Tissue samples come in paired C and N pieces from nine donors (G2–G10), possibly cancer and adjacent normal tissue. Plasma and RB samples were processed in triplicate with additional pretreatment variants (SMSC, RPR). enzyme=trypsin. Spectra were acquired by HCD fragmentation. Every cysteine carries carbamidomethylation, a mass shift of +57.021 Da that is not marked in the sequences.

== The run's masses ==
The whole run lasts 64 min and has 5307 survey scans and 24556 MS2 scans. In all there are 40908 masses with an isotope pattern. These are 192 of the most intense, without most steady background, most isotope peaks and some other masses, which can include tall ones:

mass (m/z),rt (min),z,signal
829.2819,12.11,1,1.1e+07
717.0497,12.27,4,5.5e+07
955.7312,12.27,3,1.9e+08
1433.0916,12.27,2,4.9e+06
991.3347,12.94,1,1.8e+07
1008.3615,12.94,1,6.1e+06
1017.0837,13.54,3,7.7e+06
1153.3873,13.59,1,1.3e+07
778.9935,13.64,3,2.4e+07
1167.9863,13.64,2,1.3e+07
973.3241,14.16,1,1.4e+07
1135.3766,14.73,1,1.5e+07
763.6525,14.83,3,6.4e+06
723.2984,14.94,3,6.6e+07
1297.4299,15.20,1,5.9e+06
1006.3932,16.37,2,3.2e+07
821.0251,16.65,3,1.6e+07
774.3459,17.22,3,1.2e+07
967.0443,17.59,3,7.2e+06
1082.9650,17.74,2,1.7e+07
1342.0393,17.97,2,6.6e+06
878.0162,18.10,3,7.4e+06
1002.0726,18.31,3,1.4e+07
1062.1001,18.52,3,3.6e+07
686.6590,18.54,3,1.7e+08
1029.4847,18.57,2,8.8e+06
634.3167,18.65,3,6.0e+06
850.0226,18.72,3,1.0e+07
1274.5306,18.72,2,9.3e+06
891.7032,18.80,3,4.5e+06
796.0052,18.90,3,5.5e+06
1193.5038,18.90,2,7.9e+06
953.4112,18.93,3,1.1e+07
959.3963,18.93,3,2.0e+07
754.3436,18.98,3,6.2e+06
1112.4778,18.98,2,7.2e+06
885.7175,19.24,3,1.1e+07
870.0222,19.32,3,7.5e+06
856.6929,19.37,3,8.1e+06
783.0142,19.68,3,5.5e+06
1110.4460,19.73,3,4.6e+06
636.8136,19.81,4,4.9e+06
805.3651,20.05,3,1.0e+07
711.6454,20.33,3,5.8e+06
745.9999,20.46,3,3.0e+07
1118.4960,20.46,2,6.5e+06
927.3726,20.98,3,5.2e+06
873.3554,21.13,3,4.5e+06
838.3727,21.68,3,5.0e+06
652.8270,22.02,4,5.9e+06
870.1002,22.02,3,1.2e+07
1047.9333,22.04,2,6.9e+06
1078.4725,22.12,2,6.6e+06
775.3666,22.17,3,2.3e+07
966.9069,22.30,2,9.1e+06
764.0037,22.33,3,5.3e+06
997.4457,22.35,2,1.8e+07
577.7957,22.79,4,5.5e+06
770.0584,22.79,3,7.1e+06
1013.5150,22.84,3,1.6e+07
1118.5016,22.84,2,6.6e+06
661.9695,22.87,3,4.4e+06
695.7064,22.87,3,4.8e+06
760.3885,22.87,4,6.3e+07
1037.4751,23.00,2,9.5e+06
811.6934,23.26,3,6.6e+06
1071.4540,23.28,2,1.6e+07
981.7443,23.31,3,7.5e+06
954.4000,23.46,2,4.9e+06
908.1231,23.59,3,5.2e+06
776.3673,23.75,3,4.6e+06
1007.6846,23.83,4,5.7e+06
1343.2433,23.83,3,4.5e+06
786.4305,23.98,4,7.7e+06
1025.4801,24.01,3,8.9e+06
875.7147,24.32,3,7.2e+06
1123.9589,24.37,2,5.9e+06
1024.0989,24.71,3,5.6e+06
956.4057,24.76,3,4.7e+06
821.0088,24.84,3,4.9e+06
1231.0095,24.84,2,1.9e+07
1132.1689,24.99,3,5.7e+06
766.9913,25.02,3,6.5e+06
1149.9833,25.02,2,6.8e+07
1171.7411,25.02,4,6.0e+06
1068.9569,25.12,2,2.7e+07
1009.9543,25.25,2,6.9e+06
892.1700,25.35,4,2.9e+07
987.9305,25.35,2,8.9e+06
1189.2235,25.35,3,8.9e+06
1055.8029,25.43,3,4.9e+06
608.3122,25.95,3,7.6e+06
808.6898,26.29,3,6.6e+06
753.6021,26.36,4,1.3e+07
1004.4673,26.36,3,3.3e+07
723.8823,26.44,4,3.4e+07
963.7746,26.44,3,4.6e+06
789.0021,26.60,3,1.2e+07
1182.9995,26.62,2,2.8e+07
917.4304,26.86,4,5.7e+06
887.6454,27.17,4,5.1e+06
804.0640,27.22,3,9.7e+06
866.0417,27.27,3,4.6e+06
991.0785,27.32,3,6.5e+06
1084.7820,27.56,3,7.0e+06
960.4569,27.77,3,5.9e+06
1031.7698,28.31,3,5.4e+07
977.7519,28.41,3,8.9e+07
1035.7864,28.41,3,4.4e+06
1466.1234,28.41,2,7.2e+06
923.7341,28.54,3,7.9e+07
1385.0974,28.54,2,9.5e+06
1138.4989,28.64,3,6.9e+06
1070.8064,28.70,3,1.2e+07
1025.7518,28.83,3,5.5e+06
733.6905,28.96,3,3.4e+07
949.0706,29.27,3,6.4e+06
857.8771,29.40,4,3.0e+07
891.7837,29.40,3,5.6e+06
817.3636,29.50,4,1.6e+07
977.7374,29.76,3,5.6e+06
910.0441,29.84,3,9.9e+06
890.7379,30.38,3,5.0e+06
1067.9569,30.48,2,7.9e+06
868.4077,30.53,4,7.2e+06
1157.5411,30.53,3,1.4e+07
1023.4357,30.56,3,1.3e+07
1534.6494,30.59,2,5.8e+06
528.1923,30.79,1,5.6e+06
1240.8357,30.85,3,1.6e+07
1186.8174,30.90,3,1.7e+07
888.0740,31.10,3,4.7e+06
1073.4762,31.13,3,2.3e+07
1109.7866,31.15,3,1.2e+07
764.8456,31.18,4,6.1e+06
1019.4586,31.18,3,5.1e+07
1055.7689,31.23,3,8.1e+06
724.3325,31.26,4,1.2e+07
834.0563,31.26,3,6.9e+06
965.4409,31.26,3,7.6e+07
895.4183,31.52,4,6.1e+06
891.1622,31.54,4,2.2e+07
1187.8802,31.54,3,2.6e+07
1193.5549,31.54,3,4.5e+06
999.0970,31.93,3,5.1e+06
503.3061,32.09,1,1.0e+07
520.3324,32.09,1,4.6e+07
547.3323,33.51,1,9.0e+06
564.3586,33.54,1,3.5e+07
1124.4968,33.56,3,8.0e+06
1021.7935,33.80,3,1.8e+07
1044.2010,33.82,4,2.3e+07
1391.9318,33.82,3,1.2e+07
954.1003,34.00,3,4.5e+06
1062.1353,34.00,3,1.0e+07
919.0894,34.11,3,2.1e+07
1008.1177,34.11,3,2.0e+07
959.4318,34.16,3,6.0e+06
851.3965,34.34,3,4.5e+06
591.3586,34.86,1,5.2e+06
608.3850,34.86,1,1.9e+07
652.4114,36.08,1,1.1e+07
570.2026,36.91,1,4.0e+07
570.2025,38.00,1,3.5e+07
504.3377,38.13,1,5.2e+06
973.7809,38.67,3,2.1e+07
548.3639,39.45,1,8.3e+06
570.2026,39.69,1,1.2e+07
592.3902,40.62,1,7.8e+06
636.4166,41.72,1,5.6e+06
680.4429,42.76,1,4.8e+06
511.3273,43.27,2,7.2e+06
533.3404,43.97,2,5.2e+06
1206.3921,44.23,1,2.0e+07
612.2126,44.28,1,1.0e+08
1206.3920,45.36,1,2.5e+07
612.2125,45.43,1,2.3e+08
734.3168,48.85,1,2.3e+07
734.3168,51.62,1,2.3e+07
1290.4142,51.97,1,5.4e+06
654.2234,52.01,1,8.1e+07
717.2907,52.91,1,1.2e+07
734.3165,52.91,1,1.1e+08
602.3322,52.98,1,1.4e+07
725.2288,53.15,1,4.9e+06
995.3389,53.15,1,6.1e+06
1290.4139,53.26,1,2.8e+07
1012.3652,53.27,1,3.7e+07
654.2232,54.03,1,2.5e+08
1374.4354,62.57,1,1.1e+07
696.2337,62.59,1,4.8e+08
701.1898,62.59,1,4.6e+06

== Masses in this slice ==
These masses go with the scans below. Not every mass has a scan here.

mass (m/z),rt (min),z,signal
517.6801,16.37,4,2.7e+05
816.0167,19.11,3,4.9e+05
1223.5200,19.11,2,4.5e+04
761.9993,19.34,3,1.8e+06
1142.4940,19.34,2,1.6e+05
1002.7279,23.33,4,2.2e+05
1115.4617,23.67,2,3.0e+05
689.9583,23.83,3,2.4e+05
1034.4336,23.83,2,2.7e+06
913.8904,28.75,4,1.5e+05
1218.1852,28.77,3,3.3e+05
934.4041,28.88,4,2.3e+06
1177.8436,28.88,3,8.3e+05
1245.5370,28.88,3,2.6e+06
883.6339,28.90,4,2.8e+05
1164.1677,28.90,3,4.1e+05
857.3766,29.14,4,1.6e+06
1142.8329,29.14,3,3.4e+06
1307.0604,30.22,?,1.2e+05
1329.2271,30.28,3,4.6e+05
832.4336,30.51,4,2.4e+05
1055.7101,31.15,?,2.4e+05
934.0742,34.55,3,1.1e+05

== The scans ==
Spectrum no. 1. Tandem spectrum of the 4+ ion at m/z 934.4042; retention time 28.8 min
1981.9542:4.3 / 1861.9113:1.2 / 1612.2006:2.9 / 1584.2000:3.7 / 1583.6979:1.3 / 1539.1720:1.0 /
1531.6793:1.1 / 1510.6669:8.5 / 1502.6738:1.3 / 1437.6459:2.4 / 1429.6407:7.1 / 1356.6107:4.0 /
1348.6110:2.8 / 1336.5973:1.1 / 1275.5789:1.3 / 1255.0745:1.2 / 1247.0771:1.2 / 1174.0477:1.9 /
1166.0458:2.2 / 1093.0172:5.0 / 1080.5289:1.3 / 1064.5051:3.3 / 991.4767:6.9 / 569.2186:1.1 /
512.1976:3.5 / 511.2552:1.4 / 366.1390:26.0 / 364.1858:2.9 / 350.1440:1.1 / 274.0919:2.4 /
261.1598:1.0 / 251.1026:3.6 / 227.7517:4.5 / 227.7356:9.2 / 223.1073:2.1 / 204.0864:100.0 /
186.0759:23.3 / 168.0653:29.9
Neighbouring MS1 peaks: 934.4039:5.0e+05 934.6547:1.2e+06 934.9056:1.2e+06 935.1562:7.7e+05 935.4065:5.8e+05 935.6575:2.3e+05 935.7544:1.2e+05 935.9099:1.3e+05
Fragment matches: b2 +SY = 251.1026, b3 +I = 364.1858, b4 +F = 511.2552, a2 = 223.1073, HexNAc-2H2O = 168.0653, HexNAc-H2O = 186.0759, HexNAc = 204.0864, HexHexNAc = 366.1390, HexHexNAcFuc = 512.1976, Y1²⁺ = 991.4767, Y1+Fuc²⁺ = 1064.5051, Y2²⁺ = 1093.0172, Y2+Fuc²⁺ = 1166.0458, Y3²⁺ = 1174.0477, Y4²⁺ = 1255.0745, Y1 = 1981.9542, int. IF = 261.1598
Interpretation: SYIFIYDGNKNSTTR plus an N-glycan near 1956 Da; its composition is open
Certainty: fairly confident, 90%

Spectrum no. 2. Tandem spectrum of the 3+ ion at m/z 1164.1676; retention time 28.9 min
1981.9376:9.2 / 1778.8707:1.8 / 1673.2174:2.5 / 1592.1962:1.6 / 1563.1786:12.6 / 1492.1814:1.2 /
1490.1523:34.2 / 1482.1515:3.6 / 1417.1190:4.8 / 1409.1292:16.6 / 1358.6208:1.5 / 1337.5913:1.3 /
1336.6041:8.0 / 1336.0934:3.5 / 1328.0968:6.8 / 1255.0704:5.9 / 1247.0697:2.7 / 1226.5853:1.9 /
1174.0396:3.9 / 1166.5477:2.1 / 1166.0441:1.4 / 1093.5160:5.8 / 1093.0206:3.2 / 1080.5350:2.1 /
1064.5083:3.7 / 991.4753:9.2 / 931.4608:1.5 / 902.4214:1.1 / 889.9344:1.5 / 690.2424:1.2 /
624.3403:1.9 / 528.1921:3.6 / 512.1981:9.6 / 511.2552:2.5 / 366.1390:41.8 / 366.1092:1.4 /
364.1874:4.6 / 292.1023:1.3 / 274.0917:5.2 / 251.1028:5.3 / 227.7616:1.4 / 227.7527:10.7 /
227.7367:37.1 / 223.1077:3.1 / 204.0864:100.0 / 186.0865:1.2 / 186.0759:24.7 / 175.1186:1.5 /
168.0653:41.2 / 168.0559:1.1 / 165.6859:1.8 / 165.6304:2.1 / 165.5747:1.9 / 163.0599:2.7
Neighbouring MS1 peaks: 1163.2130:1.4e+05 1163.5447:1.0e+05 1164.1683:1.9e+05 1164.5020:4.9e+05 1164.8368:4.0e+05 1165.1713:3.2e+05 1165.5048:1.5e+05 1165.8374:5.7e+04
Fragment matches: y1 +R = 175.1186, b2 +SY = 251.1028, b3 +I = 364.1874, b4 +F = 511.2552, b5 +I = 624.3403, b7 +YD = 902.4214, a2 = 223.1077, HexNAc-2H2O = 168.0653, HexNAc-H2O = 186.0759, HexNAc = 204.0864, HexHexNAc = 366.1390, HexHexNAcFuc = 512.1981, Hex2HexNAc = 528.1921, Y0²⁺ = 889.9344, Y1²⁺ = 991.4753, Y1+Fuc²⁺ = 1064.5083, Y2²⁺ = 1093.0206, Y2+Fuc²⁺ = 1166.0441, Y3²⁺ = 1174.0396, Y4²⁺ = 1255.0704, Y5²⁺ = 1336.0934, Y0 = 1778.8707, Y1 = 1981.9376, Y2²⁺ 13C = 1093.5160, Y2+Fuc²⁺ 13C = 1166.5477, Y5²⁺ 13C = 1336.6041
Interpretation: SYIFIYDGNKNSTTR, glycosylated (about 1712 Da of glycan, composition uncertain)
Certainty: fairly confident, 90%

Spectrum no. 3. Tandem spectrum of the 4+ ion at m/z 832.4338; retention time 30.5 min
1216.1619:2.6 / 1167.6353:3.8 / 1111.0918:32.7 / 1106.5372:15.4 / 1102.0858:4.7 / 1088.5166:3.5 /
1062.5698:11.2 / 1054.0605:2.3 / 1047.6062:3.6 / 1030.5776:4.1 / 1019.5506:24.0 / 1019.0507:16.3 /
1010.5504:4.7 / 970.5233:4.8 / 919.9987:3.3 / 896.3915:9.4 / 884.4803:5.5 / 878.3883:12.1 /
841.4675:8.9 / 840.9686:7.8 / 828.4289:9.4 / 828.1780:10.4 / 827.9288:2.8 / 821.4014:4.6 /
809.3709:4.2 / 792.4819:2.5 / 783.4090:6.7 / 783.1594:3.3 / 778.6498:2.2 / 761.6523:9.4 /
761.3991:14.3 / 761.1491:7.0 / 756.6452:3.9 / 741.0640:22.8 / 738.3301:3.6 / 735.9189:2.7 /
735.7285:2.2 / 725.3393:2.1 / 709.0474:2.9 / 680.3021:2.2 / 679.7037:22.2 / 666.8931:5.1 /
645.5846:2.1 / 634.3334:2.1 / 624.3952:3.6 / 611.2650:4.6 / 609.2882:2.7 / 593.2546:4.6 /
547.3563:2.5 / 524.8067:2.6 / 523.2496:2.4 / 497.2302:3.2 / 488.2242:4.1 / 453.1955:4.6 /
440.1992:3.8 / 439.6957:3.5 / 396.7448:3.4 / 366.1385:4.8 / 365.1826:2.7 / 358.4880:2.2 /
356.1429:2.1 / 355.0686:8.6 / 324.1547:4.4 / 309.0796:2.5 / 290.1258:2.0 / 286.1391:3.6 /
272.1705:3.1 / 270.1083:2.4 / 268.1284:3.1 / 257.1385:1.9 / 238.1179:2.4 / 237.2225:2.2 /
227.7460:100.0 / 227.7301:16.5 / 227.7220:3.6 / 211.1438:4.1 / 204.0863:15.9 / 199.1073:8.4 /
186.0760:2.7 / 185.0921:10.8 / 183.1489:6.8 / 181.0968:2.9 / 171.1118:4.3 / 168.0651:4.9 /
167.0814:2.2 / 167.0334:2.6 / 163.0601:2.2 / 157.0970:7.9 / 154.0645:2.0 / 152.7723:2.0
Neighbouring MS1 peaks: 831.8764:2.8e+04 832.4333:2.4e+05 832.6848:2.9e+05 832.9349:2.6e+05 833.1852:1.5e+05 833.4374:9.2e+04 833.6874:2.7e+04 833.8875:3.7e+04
Fragment matches: y2 +PR = 272.1705, y5 +PVR = 624.3952, y7 +PA = 792.4819, y7²⁺ = 396.7448, y10 +PAS = 1047.6062, y13²⁺ +TLA = 666.8931, y16²⁺ +PNH = 840.9686, y17²⁺ +S = 884.4803, y18²⁺ +A = 919.9987, y19²⁺ +T = 970.5233, y20²⁺ +P = 1019.0507, y20³⁺ = 679.7037, y21²⁺ +S = 1062.5698, y22²⁺ +P = 1111.0918, y22³⁺ = 741.0640, y23²⁺ +L = 1167.6353, y24²⁺ +P = 1216.1619, y30⁴⁺ = 761.1491, b2 +TP = 199.1073, b3 +S = 286.1391, b6 +PPE = 609.2882, b7 +E = 738.3301, b8 +A = 809.3709, b9 +S = 896.3915, b11 +PL = 1106.5372, y10-NH3 = 1030.5776, y20-NH3²⁺ = 1010.5504, y21-NH3²⁺ = 1054.0605, y22-H2O²⁺ = 1102.0858, b2-H2O = 181.0968, b3-H2O = 268.1284, b4-H2O = 365.1826, b9-H2O = 878.3883, b11-H2O = 1088.5166, a2 = 171.1118, p-H2O⁴⁺ = 827.9288, p-NH3⁴⁺ = 828.1780, int. PS-CO = 157.0970, int. PS-H2O = 167.0814, int. PL-CO = 183.1489, int. PS = 185.0921, int. PL = 211.1438, int. PPE = 324.1547, int. PEE = 356.1429, int. PPEE = 453.1955, int. PPEEAS = 611.2650, int. PNHTLA = 634.3334, y30⁴⁺ 13C = 761.3991, y30⁴⁺ 13C2 = 761.6523, p-NH3⁴⁺ 13C = 828.4289, y16²⁺ 13C = 841.4675, y20²⁺ 13C = 1019.5506
Interpretation: TPSPPEEASPLPSPTASPNHTLAPASPAPVRPR
Certainty: confident, 99%

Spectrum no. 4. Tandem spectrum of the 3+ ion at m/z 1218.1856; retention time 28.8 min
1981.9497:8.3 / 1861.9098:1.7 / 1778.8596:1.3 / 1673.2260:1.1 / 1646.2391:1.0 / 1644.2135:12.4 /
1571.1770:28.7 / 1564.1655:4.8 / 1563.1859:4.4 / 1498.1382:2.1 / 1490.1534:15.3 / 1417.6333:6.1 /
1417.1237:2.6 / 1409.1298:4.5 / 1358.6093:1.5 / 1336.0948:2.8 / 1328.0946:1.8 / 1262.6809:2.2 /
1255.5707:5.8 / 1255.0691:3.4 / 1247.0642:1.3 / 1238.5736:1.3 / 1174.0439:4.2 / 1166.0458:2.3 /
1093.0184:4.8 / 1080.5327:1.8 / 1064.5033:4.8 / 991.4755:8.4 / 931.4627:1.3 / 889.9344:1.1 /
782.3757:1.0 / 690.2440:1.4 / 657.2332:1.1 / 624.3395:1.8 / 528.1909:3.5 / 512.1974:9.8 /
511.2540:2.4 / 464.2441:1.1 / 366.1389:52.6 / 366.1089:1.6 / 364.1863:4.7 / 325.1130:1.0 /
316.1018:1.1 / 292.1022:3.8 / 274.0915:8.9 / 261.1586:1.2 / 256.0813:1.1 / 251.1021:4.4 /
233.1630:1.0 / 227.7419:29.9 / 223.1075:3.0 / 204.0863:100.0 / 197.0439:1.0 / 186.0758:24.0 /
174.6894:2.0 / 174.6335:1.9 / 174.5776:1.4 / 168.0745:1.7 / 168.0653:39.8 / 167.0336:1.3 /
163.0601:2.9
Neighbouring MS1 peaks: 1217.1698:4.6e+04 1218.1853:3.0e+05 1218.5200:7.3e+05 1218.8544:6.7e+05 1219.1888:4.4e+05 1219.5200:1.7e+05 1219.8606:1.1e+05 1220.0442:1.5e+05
Fragment matches: y4 = 464.2441, b2 +SY = 251.1021, b3 +I = 364.1863, b4 +F = 511.2540, b5 +I = 624.3395, a2 = 223.1075, HexNAc-2H2O = 168.0653, HexNAc-H2O = 186.0758, HexNAc = 204.0863, HexHexNAc = 366.1389, HexHexNAcFuc = 512.1974, Hex2HexNAc = 528.1909, Y0²⁺ = 889.9344, Y1²⁺ = 991.4755, Y1+Fuc²⁺ = 1064.5033, Y2²⁺ = 1093.0184, Y2+Fuc²⁺ = 1166.0458, Y3²⁺ = 1174.0439, Y4²⁺ = 1255.0691, Y5²⁺ = 1336.0948, Y0 = 1778.8596, Y1 = 1981.9497, int. IF-CO = 233.1630, int. IF = 261.1586, Y4²⁺ 13C = 1255.5707
Interpretation: SYIFIYDGNKNSTTR, glycosylated (about 1874 Da of glycan, composition uncertain)
Certainty: fairly confident, 90%

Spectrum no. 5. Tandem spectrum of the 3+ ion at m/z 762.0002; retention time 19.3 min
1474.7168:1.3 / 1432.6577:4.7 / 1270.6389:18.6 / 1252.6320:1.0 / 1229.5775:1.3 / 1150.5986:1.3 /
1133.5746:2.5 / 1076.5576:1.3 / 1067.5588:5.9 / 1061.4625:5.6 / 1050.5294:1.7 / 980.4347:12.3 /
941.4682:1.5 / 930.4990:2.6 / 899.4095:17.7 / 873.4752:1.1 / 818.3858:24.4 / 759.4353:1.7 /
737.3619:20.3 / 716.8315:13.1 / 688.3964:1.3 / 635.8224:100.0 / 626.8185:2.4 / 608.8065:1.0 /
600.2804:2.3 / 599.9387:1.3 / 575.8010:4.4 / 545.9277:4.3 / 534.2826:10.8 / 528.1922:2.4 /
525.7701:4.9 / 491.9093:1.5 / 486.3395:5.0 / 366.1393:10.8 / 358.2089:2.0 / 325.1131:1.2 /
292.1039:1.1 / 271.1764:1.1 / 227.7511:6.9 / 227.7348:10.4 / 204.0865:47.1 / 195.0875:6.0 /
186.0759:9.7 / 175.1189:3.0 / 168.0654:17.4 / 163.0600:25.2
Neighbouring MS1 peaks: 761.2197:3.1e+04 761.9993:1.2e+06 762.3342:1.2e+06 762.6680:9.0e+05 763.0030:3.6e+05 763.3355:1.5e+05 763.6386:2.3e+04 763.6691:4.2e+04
Fragment matches: y1 +R = 175.1189, y4 +VVL = 486.3395, y6 +SD = 688.3964, y7 +A = 759.4353, y8 +N = 873.4752, y9 +G = 930.4990, b2 +HG = 195.0875, y2-NH3 = 271.1764, b3-NH3 = 292.1039, HexNAc-2H2O = 168.0654, HexNAc-H2O = 186.0759, HexNAc = 204.0865, HexHexNAc = 366.1393, Y2³⁺ = 491.9093, Hex2HexNAc = 528.1922, Y0²⁺ = 534.2826, Y3³⁺ = 545.9277, Y1²⁺ = 635.8224, Y2²⁺ = 737.3619, Y3²⁺ = 818.3858, Y4²⁺ = 899.4095, Y5²⁺ = 980.4347, Y0 = 1067.5588, Y1 = 1270.6389
Interpretation: HGN[Glycan:HexNAc2Hex5]ASDVVLR
Certainty: fairly confident, 90%

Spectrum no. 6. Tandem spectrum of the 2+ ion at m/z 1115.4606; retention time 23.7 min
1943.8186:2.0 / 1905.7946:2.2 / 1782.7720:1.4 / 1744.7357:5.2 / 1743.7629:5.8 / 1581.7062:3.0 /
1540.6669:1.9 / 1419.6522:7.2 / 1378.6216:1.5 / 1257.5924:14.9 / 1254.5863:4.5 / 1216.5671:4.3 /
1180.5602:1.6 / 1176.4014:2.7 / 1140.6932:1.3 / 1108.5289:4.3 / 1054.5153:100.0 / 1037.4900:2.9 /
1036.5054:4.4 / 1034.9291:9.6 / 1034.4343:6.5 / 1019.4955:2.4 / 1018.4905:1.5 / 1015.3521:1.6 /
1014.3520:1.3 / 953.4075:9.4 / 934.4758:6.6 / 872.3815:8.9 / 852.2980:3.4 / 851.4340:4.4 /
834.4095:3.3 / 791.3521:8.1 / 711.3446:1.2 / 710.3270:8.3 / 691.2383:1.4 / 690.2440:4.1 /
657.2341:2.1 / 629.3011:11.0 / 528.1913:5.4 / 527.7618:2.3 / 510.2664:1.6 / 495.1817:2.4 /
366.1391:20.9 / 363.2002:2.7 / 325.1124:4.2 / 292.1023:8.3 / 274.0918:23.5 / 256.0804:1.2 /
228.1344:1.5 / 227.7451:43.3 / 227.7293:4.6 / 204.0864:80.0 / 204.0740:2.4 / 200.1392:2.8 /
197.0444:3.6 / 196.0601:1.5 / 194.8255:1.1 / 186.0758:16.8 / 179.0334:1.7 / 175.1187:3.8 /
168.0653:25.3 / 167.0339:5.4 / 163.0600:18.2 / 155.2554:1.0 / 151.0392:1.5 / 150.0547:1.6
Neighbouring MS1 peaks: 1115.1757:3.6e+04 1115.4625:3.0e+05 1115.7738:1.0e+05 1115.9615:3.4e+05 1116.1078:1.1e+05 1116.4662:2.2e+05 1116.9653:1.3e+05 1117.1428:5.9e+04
Fragment matches: y1 +R = 175.1187, y3 +ST = 363.2002, y4 +F = 510.2664, b2 +NL = 228.1344, a2 = 200.1392, HexNAc-2H2O = 168.0653, HexNAc-H2O = 186.0758, HexNAc = 204.0864, HexHexNAc = 366.1391, Y1²⁺ = 527.7618, Hex2HexNAc = 528.1913, Y2²⁺ = 629.3011, Y3²⁺ = 710.3270, Y4²⁺ = 791.3521, Y0 = 851.4340, Y5²⁺ = 872.3815, Y1 = 1054.5153, Y2 = 1257.5924, Y3 = 1419.6522, Y4 = 1581.7062, Y5 = 1743.7629
Interpretation: NLNFSTR carrying about 1378 Da of N-glycan of unsettled composition
Certainty: fairly confident, 90%

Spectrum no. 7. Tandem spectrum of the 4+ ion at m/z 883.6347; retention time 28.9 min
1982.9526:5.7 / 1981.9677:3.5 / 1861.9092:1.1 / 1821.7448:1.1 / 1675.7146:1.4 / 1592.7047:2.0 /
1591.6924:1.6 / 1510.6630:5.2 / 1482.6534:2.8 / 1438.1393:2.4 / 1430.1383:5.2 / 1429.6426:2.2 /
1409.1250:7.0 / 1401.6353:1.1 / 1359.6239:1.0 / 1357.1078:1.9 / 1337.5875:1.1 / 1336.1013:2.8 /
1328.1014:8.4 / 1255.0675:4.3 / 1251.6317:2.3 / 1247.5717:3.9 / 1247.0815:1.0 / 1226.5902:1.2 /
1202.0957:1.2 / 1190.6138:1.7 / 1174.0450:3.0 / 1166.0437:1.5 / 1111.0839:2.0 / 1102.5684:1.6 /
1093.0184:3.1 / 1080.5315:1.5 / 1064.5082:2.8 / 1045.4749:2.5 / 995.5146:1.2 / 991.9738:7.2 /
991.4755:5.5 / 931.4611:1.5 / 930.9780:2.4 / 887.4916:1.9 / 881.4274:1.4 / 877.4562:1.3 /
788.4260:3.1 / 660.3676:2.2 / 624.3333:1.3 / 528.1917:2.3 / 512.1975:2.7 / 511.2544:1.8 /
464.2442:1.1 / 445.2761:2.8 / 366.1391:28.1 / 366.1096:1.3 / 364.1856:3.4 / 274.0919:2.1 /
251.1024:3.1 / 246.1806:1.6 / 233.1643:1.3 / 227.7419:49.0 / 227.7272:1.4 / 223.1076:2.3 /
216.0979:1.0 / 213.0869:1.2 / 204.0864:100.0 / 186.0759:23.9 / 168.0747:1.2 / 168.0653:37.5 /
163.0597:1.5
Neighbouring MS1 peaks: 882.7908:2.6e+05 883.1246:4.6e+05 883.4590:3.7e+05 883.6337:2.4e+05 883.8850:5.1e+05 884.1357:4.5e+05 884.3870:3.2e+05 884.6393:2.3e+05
Fragment matches: y4 = 464.2442, y8 = 877.4562, b2 +SY = 251.1024, b3 +I = 364.1856, b4 +F = 511.2544, b5 +I = 624.3333, a2 = 223.1076, HexNAc-2H2O = 168.0653, HexNAc-H2O = 186.0759, HexNAc = 204.0864, HexHexNAc = 366.1391, HexHexNAcFuc = 512.1975, Hex2HexNAc = 528.1917, Y1²⁺ = 991.4755, Y1+Fuc²⁺ = 1064.5082, Y2²⁺ = 1093.0184, Y2+Fuc²⁺ = 1166.0437, Y3²⁺ = 1174.0450, Y4²⁺ = 1255.0675, Y5²⁺ = 1336.1013, Y1 = 1981.9677, Y1²⁺ 13C = 991.9738
Interpretation: SYIFIYDGNKNSTTR carrying about 1753 Da of N-glycan of unsettled composition
Certainty: fairly confident, 90%

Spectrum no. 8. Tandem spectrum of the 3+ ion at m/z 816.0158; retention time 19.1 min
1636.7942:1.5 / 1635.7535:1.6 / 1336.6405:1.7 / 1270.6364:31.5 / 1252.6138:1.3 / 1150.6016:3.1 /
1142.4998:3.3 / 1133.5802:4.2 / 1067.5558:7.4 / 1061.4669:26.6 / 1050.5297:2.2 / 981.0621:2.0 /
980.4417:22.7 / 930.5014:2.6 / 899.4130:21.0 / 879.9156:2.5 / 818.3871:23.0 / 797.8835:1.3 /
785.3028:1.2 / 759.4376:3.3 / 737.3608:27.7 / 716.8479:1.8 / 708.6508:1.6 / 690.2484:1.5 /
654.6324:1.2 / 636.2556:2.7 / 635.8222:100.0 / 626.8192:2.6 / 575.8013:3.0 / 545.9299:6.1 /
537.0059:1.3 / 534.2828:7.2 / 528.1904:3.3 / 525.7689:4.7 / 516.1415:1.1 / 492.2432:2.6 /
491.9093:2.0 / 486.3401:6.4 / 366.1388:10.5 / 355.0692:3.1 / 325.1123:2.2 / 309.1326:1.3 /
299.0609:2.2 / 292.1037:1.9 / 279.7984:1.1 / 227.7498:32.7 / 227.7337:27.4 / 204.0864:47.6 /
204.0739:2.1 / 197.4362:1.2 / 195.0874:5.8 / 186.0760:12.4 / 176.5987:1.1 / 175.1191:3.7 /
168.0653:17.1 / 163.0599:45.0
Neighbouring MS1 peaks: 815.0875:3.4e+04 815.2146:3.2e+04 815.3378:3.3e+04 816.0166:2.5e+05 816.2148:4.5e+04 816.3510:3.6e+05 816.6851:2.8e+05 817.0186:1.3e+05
Fragment matches: y1 +R = 175.1191, y4 +VVL = 486.3401, y7 +ASD = 759.4376, y9 +GN = 930.5014, b2 +HG = 195.0874, b3 +N = 309.1326, b3-NH3 = 292.1037, HexNAc-2H2O = 168.0653, HexNAc-H2O = 186.0760, HexNAc = 204.0864, HexHexNAc = 366.1388, Y2³⁺ = 491.9093, Hex2HexNAc = 528.1904, Y0²⁺ = 534.2828, Y3³⁺ = 545.9299, Y1²⁺ = 635.8222, Y2²⁺ = 737.3608, Y3²⁺ = 818.3871, Y4²⁺ = 899.4130, Y5²⁺ = 980.4417, Y0 = 1067.5558, Y1 = 1270.6364, Y2³⁺ 13C = 492.2432
Interpretation: HGN[Glycan:HexNAc2Hex6]ASDVVLR
Certainty: fairly confident, 90%

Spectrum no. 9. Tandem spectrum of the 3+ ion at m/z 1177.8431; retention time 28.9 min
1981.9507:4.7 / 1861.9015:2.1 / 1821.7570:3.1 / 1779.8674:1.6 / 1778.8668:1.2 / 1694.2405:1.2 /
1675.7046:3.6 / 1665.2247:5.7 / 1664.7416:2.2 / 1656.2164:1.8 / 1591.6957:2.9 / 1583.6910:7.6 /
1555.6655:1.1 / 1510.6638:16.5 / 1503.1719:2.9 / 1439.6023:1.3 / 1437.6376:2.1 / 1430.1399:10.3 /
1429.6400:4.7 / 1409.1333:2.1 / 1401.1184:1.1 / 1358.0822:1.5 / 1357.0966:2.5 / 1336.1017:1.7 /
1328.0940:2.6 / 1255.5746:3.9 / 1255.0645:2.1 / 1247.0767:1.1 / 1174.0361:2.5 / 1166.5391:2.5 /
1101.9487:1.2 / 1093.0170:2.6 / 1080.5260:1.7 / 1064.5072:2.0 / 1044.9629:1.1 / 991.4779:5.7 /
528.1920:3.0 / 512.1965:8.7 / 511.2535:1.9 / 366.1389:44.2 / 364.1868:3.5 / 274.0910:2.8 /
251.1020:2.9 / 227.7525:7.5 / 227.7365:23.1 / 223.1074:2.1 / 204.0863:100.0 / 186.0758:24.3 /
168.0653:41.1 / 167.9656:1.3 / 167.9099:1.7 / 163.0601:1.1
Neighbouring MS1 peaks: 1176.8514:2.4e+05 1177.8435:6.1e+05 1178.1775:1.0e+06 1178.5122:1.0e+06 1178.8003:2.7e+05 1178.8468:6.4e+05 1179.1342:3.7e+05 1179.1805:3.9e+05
Fragment matches: b2 +SY = 251.1020, b3 +I = 364.1868, b4 +F = 511.2535, a2 = 223.1074, HexNAc-2H2O = 168.0653, HexNAc-H2O = 186.0758, HexNAc = 204.0863, HexHexNAc = 366.1389, HexHexNAcFuc = 512.1965, Hex2HexNAc = 528.1920, Y1²⁺ = 991.4779, Y1+Fuc²⁺ = 1064.5072, Y2²⁺ = 1093.0170, Y3²⁺ = 1174.0361, Y4²⁺ = 1255.0645, Y5²⁺ = 1336.1017, Y0 = 1778.8668, Y1 = 1981.9507, Y4²⁺ 13C = 1255.5746, Y0 13C = 1779.8674
Interpretation: SYIFIYDGNKNSTTR carrying about 1753 Da of N-glycan of unsettled composition
Certainty: fairly confident, 90%

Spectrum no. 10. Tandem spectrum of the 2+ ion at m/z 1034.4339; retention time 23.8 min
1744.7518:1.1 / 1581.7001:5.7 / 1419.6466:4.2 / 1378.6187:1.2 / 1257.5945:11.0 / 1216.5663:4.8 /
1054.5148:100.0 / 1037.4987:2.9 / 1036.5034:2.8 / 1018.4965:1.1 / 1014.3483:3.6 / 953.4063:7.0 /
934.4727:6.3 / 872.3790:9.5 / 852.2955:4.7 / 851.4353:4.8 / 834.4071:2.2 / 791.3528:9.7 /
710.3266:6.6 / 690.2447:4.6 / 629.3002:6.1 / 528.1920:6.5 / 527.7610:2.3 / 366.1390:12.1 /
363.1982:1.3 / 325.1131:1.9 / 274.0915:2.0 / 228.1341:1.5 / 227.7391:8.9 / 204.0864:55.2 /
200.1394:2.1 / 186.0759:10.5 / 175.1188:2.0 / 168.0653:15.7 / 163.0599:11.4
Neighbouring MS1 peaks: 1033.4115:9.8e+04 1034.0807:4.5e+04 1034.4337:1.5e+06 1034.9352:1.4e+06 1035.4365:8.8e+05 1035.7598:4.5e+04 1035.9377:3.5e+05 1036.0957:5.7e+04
Fragment matches: y1 +R = 175.1188, y3 +ST = 363.1982, b2 +NL = 228.1341, a2 = 200.1394, HexNAc-2H2O = 168.0653, HexNAc-H2O = 186.0759, HexNAc = 204.0864, HexHexNAc = 366.1390, Y1²⁺ = 527.7610, Hex2HexNAc = 528.1920, Y2²⁺ = 629.3002, Y3²⁺ = 710.3266, Y4²⁺ = 791.3528, Y0 = 851.4353, Y5²⁺ = 872.3790, Y1 = 1054.5148, Y2 = 1257.5945, Y3 = 1419.6466, Y4 = 1581.7001
Interpretation: NLN[Glycan:HexNAc2Hex5]FSTR
Certainty: fairly confident, 90%

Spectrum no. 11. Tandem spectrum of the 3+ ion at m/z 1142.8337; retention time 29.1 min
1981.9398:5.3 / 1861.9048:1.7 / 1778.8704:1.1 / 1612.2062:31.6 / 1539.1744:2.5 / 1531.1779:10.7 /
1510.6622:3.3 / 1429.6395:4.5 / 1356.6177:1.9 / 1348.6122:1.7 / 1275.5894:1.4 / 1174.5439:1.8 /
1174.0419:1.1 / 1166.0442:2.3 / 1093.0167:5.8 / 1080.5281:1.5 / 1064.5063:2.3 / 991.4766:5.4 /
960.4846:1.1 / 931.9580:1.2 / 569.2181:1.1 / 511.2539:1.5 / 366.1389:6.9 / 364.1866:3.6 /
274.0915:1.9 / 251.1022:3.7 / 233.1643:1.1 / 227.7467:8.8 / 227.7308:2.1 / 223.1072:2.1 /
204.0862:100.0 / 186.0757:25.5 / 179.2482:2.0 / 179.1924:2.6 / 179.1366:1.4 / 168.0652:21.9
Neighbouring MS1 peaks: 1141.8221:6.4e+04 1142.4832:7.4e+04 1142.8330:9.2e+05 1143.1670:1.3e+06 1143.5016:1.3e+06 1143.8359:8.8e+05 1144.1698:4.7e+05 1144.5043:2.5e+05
Fragment matches: b2 +SY = 251.1022, b3 +I = 364.1866, b4 +F = 511.2539, a2 = 223.1072, HexNAc-2H2O = 168.0652, HexNAc-H2O = 186.0757, HexNAc = 204.0862, HexHexNAc = 366.1389, Y1²⁺ = 991.4766, Y1+Fuc²⁺ = 1064.5063, Y2²⁺ = 1093.0167, Y2+Fuc²⁺ = 1166.0442, Y3²⁺ = 1174.0419, Y0 = 1778.8704, Y1 = 1981.9398, Y3²⁺ 13C = 1174.5439
Interpretation: SYIFIYDGNKN[Glycan:HexNAc5Hex3Fuc1]STTR
Certainty: fairly confident, 90%

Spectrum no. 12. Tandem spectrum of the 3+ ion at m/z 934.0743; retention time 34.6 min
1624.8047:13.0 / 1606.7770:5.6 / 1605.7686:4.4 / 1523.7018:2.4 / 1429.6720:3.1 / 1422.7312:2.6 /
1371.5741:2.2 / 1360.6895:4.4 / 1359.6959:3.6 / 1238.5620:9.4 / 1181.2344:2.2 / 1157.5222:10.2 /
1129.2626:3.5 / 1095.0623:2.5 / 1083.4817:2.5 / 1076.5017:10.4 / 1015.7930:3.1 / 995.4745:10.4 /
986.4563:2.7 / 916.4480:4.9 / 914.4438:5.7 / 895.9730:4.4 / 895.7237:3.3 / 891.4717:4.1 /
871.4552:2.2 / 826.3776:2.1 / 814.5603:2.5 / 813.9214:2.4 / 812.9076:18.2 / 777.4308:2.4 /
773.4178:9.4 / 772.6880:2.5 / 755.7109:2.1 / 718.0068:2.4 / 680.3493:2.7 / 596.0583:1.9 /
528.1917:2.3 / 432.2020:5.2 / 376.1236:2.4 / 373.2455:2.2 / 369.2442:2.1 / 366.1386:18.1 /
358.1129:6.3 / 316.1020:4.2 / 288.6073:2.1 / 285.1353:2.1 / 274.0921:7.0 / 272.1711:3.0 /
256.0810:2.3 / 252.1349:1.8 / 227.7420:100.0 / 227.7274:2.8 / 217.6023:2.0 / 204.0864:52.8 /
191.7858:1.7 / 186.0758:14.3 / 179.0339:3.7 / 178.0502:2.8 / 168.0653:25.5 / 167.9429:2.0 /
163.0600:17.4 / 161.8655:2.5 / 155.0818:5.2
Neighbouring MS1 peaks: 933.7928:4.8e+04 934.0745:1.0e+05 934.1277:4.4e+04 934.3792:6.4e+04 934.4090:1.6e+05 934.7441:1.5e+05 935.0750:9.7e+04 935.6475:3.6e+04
Fragment matches: y2 +PR = 272.1711, y7 = 777.4308, y8 +N = 891.4717, b3 +FFH = 432.2020, HexNAc-2H2O = 168.0653, HexNAc-H2O = 186.0758, HexNAc = 204.0864, HexHexNAc = 366.1386, Hex2HexNAc = 528.1917, Y4³⁺ = 718.0068, Y1²⁺ = 812.9076, Y2²⁺ = 914.4438, Y3²⁺ = 995.4745, Y4²⁺ = 1076.5017, Y5²⁺ = 1157.5222, Y1 = 1624.8047, int. FH = 285.1353
Interpretation: FFHVN[Glycan:HexNAc2Hex6]SSAFLPR
Certainty: fairly confident, 90%

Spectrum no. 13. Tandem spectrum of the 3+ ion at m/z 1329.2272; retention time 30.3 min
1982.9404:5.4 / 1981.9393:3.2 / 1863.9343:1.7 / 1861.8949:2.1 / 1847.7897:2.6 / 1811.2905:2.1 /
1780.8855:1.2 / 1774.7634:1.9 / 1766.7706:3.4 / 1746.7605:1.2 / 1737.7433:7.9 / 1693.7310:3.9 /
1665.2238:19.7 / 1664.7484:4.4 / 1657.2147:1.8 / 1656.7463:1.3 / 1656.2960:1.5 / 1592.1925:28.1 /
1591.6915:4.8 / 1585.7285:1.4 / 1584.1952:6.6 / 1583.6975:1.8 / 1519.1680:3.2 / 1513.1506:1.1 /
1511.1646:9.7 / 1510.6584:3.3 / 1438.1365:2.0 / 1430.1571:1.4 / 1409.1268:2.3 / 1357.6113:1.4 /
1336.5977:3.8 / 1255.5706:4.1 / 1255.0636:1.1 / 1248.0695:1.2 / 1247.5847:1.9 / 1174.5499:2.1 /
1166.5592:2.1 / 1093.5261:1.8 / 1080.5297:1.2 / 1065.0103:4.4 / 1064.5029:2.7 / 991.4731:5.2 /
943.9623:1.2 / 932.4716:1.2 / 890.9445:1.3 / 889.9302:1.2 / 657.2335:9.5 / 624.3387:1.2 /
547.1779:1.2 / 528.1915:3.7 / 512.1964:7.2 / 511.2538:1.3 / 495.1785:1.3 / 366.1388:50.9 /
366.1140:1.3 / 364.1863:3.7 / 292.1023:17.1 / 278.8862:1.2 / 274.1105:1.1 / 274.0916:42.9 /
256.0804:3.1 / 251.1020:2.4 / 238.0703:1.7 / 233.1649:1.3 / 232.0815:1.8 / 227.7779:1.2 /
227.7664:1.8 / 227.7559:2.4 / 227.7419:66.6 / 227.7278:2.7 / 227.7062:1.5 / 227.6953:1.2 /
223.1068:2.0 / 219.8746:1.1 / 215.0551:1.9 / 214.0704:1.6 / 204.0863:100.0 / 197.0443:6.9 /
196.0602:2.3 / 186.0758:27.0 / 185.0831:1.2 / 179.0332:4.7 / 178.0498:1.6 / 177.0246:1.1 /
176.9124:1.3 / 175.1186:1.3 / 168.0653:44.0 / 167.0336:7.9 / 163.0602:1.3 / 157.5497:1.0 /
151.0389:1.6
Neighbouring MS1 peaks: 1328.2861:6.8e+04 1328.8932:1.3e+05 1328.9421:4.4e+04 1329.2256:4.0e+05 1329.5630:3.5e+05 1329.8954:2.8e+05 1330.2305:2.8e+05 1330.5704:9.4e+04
Fragment matches: y1 +R = 175.1186, b2 +SY = 251.1020, b3 +I = 364.1863, b4 +F = 511.2538, b5 +I = 624.3387, a2 = 223.1068, HexNAc-2H2O = 168.0653, HexNAc-H2O = 186.0758, HexNAc = 204.0863, NeuAc-H2O = 274.0916, NeuAc = 292.1023, HexHexNAc = 366.1388, HexHexNAcFuc = 512.1964, Hex2HexNAc = 528.1915, HexHexNAcNeuAc = 657.2335, Y0²⁺ = 889.9302, Y1²⁺ = 991.4731, Y1+Fuc²⁺ = 1064.5029, Y4²⁺ = 1255.0636, Y1 = 1981.9393, Y1+Fuc²⁺ 13C = 1065.0103, Y1 13C = 1982.9404
Interpretation: SYIFIYDGNKNSTTR, glycosylated (about 2206 Da of glycan, composition uncertain), taking the precursor as the M+1 isotope peak
Certainty: fairly confident, 90%

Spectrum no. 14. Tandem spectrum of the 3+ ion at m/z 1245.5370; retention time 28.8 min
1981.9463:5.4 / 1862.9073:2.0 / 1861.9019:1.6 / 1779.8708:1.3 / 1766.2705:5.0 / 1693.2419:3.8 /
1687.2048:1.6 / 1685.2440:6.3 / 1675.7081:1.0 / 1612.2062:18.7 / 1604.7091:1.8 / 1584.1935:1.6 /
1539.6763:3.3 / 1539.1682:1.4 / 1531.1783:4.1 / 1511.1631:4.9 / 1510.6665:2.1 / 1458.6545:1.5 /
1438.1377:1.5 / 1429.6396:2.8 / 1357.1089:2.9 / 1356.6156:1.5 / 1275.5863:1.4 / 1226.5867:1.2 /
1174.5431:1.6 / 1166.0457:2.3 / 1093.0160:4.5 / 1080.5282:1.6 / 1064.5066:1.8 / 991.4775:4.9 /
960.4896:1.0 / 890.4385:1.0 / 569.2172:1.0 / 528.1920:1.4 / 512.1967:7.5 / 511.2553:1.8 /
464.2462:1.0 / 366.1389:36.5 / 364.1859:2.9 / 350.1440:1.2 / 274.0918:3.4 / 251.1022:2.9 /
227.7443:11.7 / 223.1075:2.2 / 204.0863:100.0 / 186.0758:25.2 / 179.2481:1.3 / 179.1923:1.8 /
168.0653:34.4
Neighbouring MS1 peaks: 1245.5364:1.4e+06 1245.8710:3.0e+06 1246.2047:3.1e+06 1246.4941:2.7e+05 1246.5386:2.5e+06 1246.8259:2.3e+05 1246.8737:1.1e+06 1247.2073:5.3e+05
Fragment matches: y4 = 464.2462, b2 +SY = 251.1022, b3 +I = 364.1859, b4 +F = 511.2553, a2 = 223.1075, HexNAc-2H2O = 168.0653, HexNAc-H2O = 186.0758, HexNAc = 204.0863, HexHexNAc = 366.1389, HexHexNAcFuc = 512.1967, Hex2HexNAc = 528.1920, Y1²⁺ = 991.4775, Y1+Fuc²⁺ = 1064.5066, Y2²⁺ = 1093.0160, Y2+Fuc²⁺ = 1166.0457, Y1 = 1981.9463
Interpretation: SYIFIYDGNKNSTTR carrying about 1956 Da of N-glycan of unsettled composition
Certainty: fairly confident, 90%

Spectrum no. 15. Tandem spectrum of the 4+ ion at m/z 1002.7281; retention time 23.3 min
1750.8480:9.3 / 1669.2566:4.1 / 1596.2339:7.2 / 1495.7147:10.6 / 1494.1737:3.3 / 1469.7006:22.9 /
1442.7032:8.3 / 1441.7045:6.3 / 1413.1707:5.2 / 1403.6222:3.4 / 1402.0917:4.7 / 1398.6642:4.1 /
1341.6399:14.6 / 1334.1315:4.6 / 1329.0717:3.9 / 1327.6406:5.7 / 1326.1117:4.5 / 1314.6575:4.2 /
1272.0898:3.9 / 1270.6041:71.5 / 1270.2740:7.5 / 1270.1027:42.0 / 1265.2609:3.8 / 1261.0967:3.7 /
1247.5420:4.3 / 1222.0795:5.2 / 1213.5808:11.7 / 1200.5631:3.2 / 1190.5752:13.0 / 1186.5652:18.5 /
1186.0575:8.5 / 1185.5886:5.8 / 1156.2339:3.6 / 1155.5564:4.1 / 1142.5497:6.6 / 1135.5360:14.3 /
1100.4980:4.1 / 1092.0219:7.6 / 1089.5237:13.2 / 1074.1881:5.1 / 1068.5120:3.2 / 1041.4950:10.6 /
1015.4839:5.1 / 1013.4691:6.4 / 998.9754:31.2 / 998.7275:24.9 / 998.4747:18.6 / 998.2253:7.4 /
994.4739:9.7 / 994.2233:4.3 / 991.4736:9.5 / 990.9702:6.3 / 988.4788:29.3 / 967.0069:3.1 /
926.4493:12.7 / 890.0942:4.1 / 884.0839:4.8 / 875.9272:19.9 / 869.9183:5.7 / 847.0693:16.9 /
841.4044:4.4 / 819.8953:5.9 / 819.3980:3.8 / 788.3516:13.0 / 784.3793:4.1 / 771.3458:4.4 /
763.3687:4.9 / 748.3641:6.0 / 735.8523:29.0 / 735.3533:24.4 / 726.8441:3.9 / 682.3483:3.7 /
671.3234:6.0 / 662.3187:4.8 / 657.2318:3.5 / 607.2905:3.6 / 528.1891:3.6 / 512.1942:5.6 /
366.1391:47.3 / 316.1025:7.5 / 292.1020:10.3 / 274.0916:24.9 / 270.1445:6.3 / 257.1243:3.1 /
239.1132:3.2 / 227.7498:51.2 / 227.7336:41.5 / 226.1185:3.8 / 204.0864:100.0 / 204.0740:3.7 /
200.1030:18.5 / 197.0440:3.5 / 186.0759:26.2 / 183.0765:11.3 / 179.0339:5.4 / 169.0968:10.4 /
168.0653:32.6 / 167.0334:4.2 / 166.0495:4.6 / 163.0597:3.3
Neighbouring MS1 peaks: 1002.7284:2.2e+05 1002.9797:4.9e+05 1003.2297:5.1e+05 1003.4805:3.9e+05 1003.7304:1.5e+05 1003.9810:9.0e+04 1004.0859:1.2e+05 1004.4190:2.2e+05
Fragment matches: y6 = 662.3187, y7 +T = 763.3687, y9 +PQ = 988.4788, y10 +T = 1089.5237, y11 +T = 1190.5752, y12 +H = 1327.6406, y13 +A = 1398.6642, y14 +P = 1495.7147, y14²⁺ = 748.3641, y17 +PAS = 1750.8480, y17²⁺ = 875.9272, y18²⁺ +T = 926.4493, y19²⁺ +E = 990.9702, y20²⁺ +T = 1041.4950, y21²⁺ +T = 1092.0219, y22²⁺ +S = 1135.5360, y23²⁺ +T = 1186.0575, y25²⁺ +PA = 1270.1027, y25³⁺ = 847.0693, y26²⁺ +Q = 1334.1315, y31³⁺ = 1074.1881, y36³⁺ = 1270.2740, b2 +AQ = 200.1030, b7 = 788.3516, b9 +PQ = 1013.4691, b10 +S = 1100.4980, b11 +L = 1213.5808, b11²⁺ = 607.2905, b12 +Q = 1341.6399, b12²⁺ = 671.3234, b13 +Q = 1469.7006, b13²⁺ = 735.3533, b15²⁺ +PA = 819.3980, b16²⁺ +T = 869.9183, y25-H2O²⁺ = 1261.0967, b2-NH3 = 183.0765, b5-NH3 = 528.1891, b13-NH3²⁺ = 726.8441, a11 = 1185.5886, a13 = 1441.7045, p-H2O⁴⁺ = 998.2253, p-NH3⁴⁺ = 998.4747, int. PAT = 270.1445, int. PQSLQQ = 682.3483, b13²⁺ 13C = 735.8523, b15²⁺ 13C = 819.8953, y19²⁺ 13C = 991.4736, p-NH3⁴⁺ 13C = 998.7275, p-NH3⁴⁺ 13C2 = 998.9754, y23²⁺ 13C = 1186.5652, y25²⁺ 13C = 1270.6041, a13 13C = 1442.7032
Interpretation: AQSEESRPQSLQQPATSTTETPASPAHTTPQTQNTSGR
Certainty: confident, 99%

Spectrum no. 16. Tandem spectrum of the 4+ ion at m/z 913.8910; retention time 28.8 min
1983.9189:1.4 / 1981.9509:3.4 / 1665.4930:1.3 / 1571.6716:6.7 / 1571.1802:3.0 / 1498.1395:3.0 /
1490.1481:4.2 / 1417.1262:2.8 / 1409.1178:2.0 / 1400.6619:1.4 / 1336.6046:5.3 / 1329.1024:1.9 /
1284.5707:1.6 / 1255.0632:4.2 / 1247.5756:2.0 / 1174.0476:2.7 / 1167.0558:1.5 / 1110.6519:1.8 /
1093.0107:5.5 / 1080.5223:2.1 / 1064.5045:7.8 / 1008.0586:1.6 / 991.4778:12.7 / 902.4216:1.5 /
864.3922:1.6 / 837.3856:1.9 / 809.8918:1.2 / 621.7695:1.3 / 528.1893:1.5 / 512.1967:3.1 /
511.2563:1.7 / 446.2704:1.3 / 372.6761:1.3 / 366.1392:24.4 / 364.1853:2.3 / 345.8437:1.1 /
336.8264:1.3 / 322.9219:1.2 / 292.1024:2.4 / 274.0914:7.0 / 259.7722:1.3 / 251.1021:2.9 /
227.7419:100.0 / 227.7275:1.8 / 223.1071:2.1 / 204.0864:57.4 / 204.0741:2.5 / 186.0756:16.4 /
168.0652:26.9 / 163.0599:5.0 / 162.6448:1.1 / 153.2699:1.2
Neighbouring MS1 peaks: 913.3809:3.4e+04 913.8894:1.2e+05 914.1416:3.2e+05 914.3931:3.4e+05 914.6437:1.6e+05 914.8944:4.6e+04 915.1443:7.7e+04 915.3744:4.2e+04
Fragment matches: b2 +SY = 251.1021, b3 +I = 364.1853, b4 +F = 511.2563, b7 +IYD = 902.4216, a2 = 223.1071, HexNAc-2H2O = 168.0652, HexNAc-H2O = 186.0756, HexNAc = 204.0864, HexHexNAc = 366.1392, HexHexNAcFuc = 512.1967, Hex2HexNAc = 528.1893, Y1²⁺ = 991.4778, Y1+Fuc²⁺ = 1064.5045, Y2²⁺ = 1093.0107, Y3²⁺ = 1174.0476, Y4²⁺ = 1255.0632, Y1 = 1981.9509
Interpretation: SYIFIYDGNKNSTTR carrying about 1874 Da of N-glycan of unsettled composition
Certainty: fairly confident, 90%

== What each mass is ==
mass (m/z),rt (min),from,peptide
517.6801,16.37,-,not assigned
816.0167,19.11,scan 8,HGN[Glycan:HexNAc2Hex6]ASDVVLR
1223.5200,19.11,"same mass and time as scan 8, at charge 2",HGN[Glycan:HexNAc2Hex6]ASDVVLR
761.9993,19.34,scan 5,HGN[Glycan:HexNAc2Hex5]ASDVVLR
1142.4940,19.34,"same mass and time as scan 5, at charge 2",HGN[Glycan:HexNAc2Hex5]ASDVVLR
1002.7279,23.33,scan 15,AQSEESRPQSLQQPATSTTETPASPAHTTPQTQNTSGR
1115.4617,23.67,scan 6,NLNFSTR carrying about 1378 Da of N-glycan of unsettled composition
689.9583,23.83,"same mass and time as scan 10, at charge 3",NLN[Glycan:HexNAc2Hex5]FSTR
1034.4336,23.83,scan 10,NLN[Glycan:HexNAc2Hex5]FSTR
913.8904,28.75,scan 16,SYIFIYDGNKNSTTR carrying about 1874 Da of N-glycan of unsettled composition
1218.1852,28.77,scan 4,SYIFIYDGNKNSTTR carrying about 1874 Da of N-glycan of unsettled composition
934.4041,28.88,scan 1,"SYIFIYDGNKNSTTR, glycosylated (about 1956 Da of glycan, composition uncertain)"
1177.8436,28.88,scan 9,SYIFIYDGNKNSTTR plus an N-glycan near 1753 Da; its composition is open
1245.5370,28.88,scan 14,SYIFIYDGNKNSTTR plus an N-glycan near 1956 Da; its composition is open
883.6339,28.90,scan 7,"SYIFIYDGNKNSTTR with an N-glycan of about 1753 Da, composition not settled"
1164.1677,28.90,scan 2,"SYIFIYDGNKNSTTR with an N-glycan of about 1712 Da, composition not settled"
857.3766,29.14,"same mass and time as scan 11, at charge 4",SYIFIYDGNKN[Glycan:HexNAc5Hex3Fuc1]STTR
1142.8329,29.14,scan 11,SYIFIYDGNKN[Glycan:HexNAc5Hex3Fuc1]STTR
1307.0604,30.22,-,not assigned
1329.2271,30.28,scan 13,"SYIFIYDGNKNSTTR, glycosylated (about 2206 Da of glycan, composition uncertain), taking the precursor as the M+1 isotope peak"
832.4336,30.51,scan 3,TPSPPEEASPLPSPTASPNHTLAPASPAPVRPR
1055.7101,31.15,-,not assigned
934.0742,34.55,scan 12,FFHVN[Glycan:HexNAc2Hex6]SSAFLPR